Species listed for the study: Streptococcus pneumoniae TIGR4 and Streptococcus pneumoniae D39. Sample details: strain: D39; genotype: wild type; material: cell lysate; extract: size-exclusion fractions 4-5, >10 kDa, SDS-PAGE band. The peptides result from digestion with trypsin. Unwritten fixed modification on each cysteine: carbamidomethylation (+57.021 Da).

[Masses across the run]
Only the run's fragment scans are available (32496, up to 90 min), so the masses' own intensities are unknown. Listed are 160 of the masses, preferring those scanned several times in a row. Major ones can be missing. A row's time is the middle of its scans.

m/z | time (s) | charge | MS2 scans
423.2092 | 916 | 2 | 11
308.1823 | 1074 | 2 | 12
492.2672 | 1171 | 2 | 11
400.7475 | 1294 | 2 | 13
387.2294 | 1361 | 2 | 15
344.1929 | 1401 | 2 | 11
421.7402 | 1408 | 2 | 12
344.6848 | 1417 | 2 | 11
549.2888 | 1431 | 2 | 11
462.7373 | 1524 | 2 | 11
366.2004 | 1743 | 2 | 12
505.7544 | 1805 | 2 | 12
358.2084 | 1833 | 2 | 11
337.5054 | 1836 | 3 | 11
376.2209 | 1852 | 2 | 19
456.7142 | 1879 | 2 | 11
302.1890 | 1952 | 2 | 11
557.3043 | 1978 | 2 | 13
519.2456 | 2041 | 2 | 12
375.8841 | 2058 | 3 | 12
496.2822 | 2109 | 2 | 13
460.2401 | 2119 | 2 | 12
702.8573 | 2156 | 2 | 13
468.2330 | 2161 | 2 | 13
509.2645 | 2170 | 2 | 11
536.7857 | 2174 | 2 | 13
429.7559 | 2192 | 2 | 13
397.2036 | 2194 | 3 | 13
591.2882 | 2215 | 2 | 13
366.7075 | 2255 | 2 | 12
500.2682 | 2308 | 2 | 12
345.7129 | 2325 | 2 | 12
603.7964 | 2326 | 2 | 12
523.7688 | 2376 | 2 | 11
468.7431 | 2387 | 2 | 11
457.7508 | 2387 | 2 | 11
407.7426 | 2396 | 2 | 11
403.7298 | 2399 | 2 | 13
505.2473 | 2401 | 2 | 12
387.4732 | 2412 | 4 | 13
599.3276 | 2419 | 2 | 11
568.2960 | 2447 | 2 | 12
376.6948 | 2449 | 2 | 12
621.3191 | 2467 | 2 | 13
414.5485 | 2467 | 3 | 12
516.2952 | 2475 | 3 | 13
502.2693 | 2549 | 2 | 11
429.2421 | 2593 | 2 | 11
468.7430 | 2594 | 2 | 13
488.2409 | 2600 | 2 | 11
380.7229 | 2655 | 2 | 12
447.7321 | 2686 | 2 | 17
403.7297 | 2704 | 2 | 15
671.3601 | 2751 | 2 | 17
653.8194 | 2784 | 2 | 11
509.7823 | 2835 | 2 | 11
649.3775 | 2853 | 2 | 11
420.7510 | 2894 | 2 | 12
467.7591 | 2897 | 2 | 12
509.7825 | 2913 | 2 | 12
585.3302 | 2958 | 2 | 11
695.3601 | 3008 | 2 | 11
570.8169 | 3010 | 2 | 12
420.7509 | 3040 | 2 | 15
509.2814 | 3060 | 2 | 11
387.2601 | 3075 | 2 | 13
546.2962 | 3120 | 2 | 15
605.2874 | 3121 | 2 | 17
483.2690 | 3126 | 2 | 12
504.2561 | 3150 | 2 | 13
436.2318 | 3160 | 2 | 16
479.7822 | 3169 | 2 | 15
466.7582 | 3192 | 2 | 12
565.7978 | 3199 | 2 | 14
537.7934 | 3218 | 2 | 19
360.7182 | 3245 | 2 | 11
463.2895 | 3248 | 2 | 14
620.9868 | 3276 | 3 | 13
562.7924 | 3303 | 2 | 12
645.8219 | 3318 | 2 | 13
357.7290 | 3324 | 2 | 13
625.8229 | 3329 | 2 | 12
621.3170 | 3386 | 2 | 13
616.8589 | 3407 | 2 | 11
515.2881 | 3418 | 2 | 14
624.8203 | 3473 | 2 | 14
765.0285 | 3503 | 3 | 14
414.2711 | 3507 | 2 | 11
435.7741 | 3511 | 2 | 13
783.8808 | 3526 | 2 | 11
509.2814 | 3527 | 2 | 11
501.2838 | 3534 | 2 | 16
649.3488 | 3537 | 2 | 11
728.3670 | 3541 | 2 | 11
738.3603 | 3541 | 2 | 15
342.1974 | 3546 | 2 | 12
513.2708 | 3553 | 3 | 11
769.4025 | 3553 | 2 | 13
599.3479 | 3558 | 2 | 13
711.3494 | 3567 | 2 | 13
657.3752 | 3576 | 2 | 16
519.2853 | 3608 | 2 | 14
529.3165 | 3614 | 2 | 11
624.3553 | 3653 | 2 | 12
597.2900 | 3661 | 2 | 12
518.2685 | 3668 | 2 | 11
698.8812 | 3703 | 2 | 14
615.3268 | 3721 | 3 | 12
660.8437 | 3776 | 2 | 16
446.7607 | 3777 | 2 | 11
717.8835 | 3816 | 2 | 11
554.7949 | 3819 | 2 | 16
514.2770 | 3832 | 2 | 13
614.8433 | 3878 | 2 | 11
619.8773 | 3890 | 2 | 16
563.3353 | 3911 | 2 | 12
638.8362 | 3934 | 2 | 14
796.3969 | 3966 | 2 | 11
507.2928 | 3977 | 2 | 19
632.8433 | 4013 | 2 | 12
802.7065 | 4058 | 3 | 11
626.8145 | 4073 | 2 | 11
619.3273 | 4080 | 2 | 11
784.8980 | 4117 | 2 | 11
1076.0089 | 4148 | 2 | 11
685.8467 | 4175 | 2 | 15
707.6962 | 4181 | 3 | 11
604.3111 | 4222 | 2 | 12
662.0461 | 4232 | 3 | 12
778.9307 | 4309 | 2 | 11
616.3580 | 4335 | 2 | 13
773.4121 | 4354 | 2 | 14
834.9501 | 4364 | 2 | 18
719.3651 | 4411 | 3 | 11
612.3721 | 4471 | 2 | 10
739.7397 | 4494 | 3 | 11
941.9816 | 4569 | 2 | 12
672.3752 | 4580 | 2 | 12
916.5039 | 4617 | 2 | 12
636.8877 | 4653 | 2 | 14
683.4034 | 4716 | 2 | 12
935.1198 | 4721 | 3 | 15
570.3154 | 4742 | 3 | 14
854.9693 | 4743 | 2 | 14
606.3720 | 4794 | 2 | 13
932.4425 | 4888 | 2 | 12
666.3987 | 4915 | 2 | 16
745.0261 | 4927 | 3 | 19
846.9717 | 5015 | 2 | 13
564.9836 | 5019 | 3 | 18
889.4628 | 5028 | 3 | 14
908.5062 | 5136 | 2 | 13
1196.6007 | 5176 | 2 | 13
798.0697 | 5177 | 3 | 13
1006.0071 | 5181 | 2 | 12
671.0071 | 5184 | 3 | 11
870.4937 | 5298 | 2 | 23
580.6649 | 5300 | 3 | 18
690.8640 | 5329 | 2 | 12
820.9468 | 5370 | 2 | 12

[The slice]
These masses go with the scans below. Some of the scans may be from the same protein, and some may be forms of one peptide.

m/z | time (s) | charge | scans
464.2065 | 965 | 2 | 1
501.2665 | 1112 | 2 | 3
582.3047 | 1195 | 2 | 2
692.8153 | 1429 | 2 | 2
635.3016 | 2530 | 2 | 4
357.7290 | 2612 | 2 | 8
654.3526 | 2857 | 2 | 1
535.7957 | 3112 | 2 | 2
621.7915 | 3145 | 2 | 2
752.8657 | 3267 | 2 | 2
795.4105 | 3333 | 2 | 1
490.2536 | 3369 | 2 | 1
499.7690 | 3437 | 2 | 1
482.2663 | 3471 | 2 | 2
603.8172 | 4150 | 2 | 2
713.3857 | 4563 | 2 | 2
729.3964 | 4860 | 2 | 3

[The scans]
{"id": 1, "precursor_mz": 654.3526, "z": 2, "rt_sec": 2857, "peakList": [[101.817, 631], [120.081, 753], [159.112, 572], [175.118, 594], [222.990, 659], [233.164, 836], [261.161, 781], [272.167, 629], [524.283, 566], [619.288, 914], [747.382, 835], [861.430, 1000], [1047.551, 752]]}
Putative peptide: IFSVNKEEVSR
Assignment confidence: good, 90%
From: Immunoglobulin A1 protease (iga, Q97QP7)
Peak assignments: 175.12 -> y1 | 861.43 -> y7 | 1047.55 -> y9 | 524.28 -> y9²⁺ | 261.16 -> b2 | 233.16 -> a2 | 120.08 -> imm(F)

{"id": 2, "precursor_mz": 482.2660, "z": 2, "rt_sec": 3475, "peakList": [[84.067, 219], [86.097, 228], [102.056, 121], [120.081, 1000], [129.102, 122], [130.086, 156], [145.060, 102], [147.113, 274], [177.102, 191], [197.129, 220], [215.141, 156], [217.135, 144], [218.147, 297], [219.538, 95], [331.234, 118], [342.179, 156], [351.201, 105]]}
Putative peptide: SGFNNLLAK
Assignment confidence: firm, 98%
From: Immunoglobulin A1 protease (iga, Q97QP7)
Peak assignments: 147.11 -> y1 | 218.15 -> y2 | 331.23 -> y3 | 145.06 -> b2 | 129.10 -> y1-H2O | 130.09 -> y1-NH3 | 342.18 -> NNL internal | 86.10 -> imm(L/I) | 120.08 -> imm(F)

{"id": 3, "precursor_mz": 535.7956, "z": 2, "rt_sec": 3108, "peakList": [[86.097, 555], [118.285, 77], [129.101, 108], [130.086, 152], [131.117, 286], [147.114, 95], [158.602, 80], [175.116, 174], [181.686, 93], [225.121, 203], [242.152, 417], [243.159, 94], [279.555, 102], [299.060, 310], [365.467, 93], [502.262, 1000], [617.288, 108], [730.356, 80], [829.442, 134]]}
Putative peptide: LQVLDPTER
Assignment confidence: firm, 99%
From: a variant or close relative of Immunoglobulin A1 protease (iga, Q97QP7)
Peak assignments: 502.26 -> y4 | 617.29 -> y5 | 829.44 -> y7 | 242.15 -> b2 | 225.12 -> b2-NH3 | 86.10 -> imm(L/I)

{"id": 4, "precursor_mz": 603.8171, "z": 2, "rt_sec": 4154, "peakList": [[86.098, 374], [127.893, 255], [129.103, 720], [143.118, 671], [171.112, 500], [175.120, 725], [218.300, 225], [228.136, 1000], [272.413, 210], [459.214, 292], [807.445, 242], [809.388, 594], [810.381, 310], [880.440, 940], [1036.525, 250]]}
Putative peptide: VAGVAGYLWDR
Assignment confidence: firm, 99%
From: a variant or close relative of Immunoglobulin A1 protease (iga, Q97QP7)
Peak assignments: 175.12 -> y1 | 809.39 -> y6 | 880.44 -> y7 | 1036.53 -> y9 | 171.11 -> b2 | 228.14 -> b3 | 143.12 -> a2 | 86.10 -> imm(L/I)

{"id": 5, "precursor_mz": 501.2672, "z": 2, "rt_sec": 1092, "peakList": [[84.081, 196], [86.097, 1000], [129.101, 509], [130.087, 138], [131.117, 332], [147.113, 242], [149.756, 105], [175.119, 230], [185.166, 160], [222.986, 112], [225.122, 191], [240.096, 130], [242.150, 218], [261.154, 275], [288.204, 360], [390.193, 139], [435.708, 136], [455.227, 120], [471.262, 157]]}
Putative peptide: LQQELENK
Assignment confidence: fair, 65%
From: a variant or close relative of Immunoglobulin A1 protease (iga, Q97QP7), if the peptide is right
Peak assignments: 147.11 -> y1 | 261.15 -> y2 | 390.19 -> y3 | 242.15 -> b2 | 129.10 -> y1-H2O | 130.09 -> y1-NH3 | 225.12 -> b2-NH3 | 84.08 -> imm(K-NH3) | 86.10 -> imm(L/I)

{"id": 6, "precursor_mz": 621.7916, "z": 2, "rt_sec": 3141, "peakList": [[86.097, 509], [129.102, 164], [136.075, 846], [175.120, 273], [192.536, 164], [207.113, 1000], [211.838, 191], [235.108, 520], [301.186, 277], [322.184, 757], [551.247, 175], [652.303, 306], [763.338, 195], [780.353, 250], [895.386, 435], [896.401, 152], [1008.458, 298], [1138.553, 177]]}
Putative peptide: AYLDQTNDFR
Assignment confidence: firm, 99%
From: Immunoglobulin A1 protease (iga, Q97QP7)
Peak assignments: 175.12 -> y1 | 322.18 -> y2 | 551.25 -> y4 | 652.30 -> y5 | 780.35 -> y6 | 895.39 -> y7 | 1008.46 -> y8 | 235.11 -> b2 | 763.34 -> y6-NH3 | 207.11 -> a2 | 86.10 -> imm(L/I) | 136.08 -> imm(Y)

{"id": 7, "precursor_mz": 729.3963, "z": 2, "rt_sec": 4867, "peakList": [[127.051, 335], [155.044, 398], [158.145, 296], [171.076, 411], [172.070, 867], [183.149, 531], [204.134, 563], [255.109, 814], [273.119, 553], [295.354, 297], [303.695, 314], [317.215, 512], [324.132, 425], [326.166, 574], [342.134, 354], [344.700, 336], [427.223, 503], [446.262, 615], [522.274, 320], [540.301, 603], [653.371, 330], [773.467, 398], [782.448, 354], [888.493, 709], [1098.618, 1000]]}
Putative peptide: GNTSPLDTLIELGK
Assignment confidence: tentative, 50%
Lower-ranked matches: GNTSPLDTIIELGK (tentative, 50%)
From: a variant or close relative of Immunoglobulin A1 protease (iga, Q97QP7)
Peak assignments, taking the likeliest candidate: 204.13 -> y2 | 317.22 -> y3 | 446.26 -> y4 | 773.47 -> y7 | 888.49 -> y8 | 1098.62 -> y10 | 172.07 -> b2 | 273.12 -> b3 | 155.04 -> b2-NH3 | 255.11 -> b3-H2O | 342.13 -> b4-H2O | 326.17 -> PLD internal | 540.30 -> PLDTL internal

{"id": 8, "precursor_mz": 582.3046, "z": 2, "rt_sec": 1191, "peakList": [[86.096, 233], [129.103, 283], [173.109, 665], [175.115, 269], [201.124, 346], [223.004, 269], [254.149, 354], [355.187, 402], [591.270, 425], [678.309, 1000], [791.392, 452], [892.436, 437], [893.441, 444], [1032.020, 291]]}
Putative peptide: ATVTISSNTNR
Assignment confidence: good, 90%
From: a variant or close relative of Immunoglobulin A1 protease (iga, Q97QP7)
Peak assignments: 678.31 -> y6 | 791.39 -> y7 | 892.44 -> y8 | 254.15 -> b3-H2O | 201.12 -> TV internal | 86.10 -> imm(L/I) | 893.44 -> y8 13C

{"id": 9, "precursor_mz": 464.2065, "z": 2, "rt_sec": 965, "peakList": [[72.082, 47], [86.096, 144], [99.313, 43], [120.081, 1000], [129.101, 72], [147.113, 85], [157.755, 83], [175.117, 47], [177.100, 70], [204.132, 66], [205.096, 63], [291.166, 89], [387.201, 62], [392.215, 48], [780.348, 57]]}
Putative peptide: FGDDTTSGK
Assignment confidence: firm, 99%
From: a variant or close relative of Immunoglobulin A1 protease (iga, Q97QP7)
Peak assignments: 147.11 -> y1 | 204.13 -> y2 | 291.17 -> y3 | 392.22 -> y4 | 780.35 -> y8 | 205.10 -> b2 | 129.10 -> y1-H2O | 177.10 -> a2 | 120.08 -> imm(F)

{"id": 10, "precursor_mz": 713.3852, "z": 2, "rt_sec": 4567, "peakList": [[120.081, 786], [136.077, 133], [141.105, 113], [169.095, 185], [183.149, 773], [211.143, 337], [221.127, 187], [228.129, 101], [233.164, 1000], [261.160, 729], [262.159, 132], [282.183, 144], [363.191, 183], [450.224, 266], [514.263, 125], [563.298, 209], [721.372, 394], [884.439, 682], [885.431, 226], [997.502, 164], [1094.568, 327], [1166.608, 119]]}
Putative peptide: LFAPIYSALSSEK
Assignment confidence: firm, 99%
From: a variant or close relative of Immunoglobulin A1 protease (iga, Q97QP7)
Peak assignments: 363.19 -> y3 | 450.22 -> y4 | 563.30 -> y5 | 721.37 -> y7 | 884.44 -> y8 | 997.50 -> y9 | 1094.57 -> y10 | 261.16 -> b2 | 233.16 -> a2 | 169.10 -> AP internal | 183.15 -> PI-CO internal | 211.14 -> PI internal | 282.18 -> API internal | 120.08 -> imm(F) | 136.08 -> imm(Y)

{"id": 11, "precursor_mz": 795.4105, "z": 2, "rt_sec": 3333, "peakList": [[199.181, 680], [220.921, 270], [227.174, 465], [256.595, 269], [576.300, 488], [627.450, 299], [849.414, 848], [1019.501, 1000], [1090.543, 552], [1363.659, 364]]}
Putative peptide: LLSADAGLASDNSVTR
Assignment confidence: good, 90%
From: a variant or close relative of Immunoglobulin A1 protease (iga, Q97QP7)
Peak assignments: 576.30 -> y5 | 849.41 -> y8 | 1019.50 -> y10 | 1090.54 -> y11 | 1363.66 -> y14 | 227.17 -> b2 | 199.18 -> a2

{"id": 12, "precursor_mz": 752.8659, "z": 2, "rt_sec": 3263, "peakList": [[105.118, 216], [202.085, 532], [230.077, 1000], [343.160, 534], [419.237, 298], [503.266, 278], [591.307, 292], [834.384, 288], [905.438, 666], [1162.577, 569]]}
Putative peptide: NDIGSLANEATNGTK
Assignment confidence: good, 90%
From: a variant or close relative of Immunoglobulin A1 protease (iga, Q97QP7)
Peak assignments: 591.31 -> y6 | 834.38 -> y8 | 905.44 -> y9 | 1162.58 -> y12 | 230.08 -> b2 | 343.16 -> b3 | 202.09 -> a2

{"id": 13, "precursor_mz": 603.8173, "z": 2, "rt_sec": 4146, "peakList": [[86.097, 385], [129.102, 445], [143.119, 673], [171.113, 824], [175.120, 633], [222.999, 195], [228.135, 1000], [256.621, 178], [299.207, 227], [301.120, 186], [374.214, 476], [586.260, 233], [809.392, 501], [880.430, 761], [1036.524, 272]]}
Same precursor as scan 4 and at about the same time. Recurring here: scan 4's b2, b3, y1, y6, y7 and y9.
Putative peptide: VAGVAGYLWDR
Assignment confidence: firm, 99%
From: a variant or close relative of Immunoglobulin A1 protease (iga, Q97QP7)
Peak assignments: 175.12 -> y1 | 809.39 -> y6 | 880.43 -> y7 | 1036.52 -> y9 | 171.11 -> b2 | 228.14 -> b3 | 143.12 -> a2 | 86.10 -> imm(L/I)

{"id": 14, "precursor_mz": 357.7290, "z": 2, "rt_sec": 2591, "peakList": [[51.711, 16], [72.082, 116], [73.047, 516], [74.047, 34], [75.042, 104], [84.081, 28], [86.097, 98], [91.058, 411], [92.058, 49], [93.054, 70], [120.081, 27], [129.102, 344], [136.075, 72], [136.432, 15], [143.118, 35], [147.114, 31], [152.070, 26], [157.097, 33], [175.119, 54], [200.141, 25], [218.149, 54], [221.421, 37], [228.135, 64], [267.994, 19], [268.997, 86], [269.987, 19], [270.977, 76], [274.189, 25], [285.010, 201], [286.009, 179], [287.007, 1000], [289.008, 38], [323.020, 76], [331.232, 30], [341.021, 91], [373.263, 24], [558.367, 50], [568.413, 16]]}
Putative peptide: GVGGLLAK
Assignment confidence: tentative, 55%
From: a variant or close relative of Immunoglobulin A1 protease (iga, Q97QP7), if the peptide is right
Peak assignments: 147.11 -> y1 | 218.15 -> y2 | 331.23 -> y3 | 558.37 -> y6 | 157.10 -> b2 | 129.10 -> a2 | 72.08 -> imm(V) | 84.08 -> imm(K-NH3) | 86.10 -> imm(L/I)

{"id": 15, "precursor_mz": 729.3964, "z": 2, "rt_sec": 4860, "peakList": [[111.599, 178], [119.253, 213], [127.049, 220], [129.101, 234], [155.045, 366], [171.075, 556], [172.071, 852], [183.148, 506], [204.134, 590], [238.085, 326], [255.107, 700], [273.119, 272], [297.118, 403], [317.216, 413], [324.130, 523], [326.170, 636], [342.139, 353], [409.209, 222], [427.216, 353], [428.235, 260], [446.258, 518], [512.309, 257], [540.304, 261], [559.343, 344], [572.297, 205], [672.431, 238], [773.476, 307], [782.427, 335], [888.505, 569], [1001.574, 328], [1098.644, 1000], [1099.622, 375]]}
Putative peptide: GNTSPLDTLIELGK
Assignment confidence: tentative, 50%
Lower-ranked matches: GNTSPLDTIIELGK (tentative, 50%)
From: a variant or close relative of Immunoglobulin A1 protease (iga, Q97QP7)
Peak assignments, taking the likeliest candidate: 204.13 -> y2 | 317.22 -> y3 | 446.26 -> y4 | 559.34 -> y5 | 672.43 -> y6 | 773.48 -> y7 | 888.51 -> y8 | 1001.57 -> y9 | 1098.64 -> y10 | 172.07 -> b2 | 273.12 -> b3 | 129.10 -> y1-H2O | 155.05 -> b2-NH3 | 255.11 -> b3-H2O | 342.14 -> b4-H2O | 326.17 -> PLD internal | 427.22 -> PLDT internal | 540.30 -> PLDTL internal

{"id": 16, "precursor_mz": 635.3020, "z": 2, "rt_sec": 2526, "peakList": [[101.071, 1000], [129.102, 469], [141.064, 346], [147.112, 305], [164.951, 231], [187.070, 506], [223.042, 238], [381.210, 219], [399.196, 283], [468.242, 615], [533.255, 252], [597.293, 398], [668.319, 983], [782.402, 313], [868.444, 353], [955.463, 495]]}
Putative peptide: ADQSSIAESSFK
Assignment confidence: firm, 99%
From: a variant or close relative of Immunoglobulin A1 protease (iga, Q97QP7)
Peak assignments: 147.11 -> y1 | 381.21 -> y3 | 468.24 -> y4 | 668.32 -> y6 | 868.44 -> y8 | 955.46 -> y9 | 187.07 -> b2 | 129.10 -> y1-H2O | 533.26 -> y10-H2O²⁺ | 101.07 -> imm(Q)

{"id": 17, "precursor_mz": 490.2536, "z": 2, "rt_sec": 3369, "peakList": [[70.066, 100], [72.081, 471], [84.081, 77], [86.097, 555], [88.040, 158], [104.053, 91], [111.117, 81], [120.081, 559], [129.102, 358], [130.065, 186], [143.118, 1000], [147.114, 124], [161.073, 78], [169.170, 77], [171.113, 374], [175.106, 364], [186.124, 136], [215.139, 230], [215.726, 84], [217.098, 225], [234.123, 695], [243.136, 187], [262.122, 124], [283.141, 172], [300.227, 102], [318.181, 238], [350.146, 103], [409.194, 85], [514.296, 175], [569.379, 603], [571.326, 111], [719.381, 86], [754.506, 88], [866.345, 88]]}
Putative peptide: NFFGPVGNK
Assignment confidence: firm, 98%
From: a variant or close relative of Immunoglobulin A1 protease (iga, Q97QP7)
Peak assignments: 147.11 -> y1 | 318.18 -> y3 | 571.33 -> y6 | 262.12 -> b2 | 409.19 -> b3 | 129.10 -> y1-H2O | 234.12 -> a2 | 70.07 -> imm(P) | 72.08 -> imm(V) | 84.08 -> imm(K-NH3) | 120.08 -> imm(F)

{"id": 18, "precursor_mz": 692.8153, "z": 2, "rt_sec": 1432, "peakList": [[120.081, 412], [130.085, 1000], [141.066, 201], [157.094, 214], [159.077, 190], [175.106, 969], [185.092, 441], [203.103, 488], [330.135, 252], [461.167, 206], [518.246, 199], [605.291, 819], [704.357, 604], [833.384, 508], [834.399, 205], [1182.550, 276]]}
Putative peptide: TTSDFEVSNQEK
Assignment confidence: good, 90%
From: a variant or close relative of Immunoglobulin A1 protease (iga, Q97QP7)
Peak assignments: 605.29 -> y5 | 704.36 -> y6 | 833.38 -> y7 | 1182.55 -> y10 | 203.10 -> b2 | 130.09 -> y1-NH3 | 185.09 -> b2-H2O | 175.11 -> a2 | 120.08 -> imm(F)

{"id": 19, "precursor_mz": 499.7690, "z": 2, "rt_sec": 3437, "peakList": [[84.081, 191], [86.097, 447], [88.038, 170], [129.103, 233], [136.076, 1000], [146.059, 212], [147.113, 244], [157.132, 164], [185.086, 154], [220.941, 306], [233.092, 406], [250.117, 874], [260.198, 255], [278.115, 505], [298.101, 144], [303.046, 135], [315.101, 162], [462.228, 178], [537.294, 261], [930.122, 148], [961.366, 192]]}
Putative peptide: NYAIYNLK
Assignment confidence: firm, 98%
From: Immunoglobulin A1 protease (iga, Q97QP7)
Peak assignments: 147.11 -> y1 | 260.20 -> y2 | 278.12 -> b2 | 129.10 -> y1-H2O | 250.12 -> a2 | 84.08 -> imm(K-NH3) | 86.10 -> imm(L/I) | 136.08 -> imm(Y)

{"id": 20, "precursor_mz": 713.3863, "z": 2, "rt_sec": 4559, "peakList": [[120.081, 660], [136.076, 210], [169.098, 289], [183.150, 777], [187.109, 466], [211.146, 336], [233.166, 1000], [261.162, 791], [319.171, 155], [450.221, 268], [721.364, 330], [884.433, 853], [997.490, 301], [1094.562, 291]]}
The same precursor as scan 10 and at about the same time. Shared peaks include scan 10's b2, y4, y7, y8 and y10.
Putative peptide: LFAPIYSALSSEK
Assignment confidence: good, 90%
From: a variant or close relative of Immunoglobulin A1 protease (iga, Q97QP7)
Peak assignments: 450.22 -> y4 | 721.36 -> y7 | 884.43 -> y8 | 1094.56 -> y10 | 261.16 -> b2 | 233.17 -> a2 | 169.10 -> AP internal | 120.08 -> imm(F) | 136.08 -> imm(Y)

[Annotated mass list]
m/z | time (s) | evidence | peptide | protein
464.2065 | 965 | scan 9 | FGDDTTSGK | a variant or close relative of iga
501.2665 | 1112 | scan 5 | LQQELENK (uncertain) | a variant or close relative of iga, if the peptide is right
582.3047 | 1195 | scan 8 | ATVTISSNTNR | a variant or close relative of iga
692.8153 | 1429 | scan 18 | TTSDFEVSNQEK | a variant or close relative of iga
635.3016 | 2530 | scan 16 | ADQSSIAESSFK | a variant or close relative of iga
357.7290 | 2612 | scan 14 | GVGGLLAK (uncertain) | a variant or close relative of iga, if the peptide is right
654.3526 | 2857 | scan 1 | IFSVNKEEVSR | iga
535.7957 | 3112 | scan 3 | LQVLDPTER | a variant or close relative of iga
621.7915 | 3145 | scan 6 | AYLDQTNDFR | iga
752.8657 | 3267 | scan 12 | NDIGSLANEATNGTK | a variant or close relative of iga
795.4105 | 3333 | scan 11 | LLSADAGLASDNSVTR | a variant or close relative of iga
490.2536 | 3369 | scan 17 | NFFGPVGNK | a variant or close relative of iga
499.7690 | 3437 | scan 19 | NYAIYNLK | iga
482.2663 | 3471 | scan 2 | SGFNNLLAK | iga
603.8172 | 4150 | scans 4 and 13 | VAGVAGYLWDR | a variant or close relative of iga
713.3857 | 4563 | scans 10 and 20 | LFAPIYSALSSEK | a variant or close relative of iga
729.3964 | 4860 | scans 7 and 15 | GNTSPLDTLIELGK (I or L uncertain) | a variant or close relative of iga

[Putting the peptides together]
- Scans 1, 2, 3, 4, 6, 7, 8, 9, 10, 11, 12, 13, 15, 16, 17, 18, 19 and 20: 15 peptides of Immunoglobulin A1 protease (iga, Q97QP7) or of its close relatives. Scans 5 and 14 may belong here too.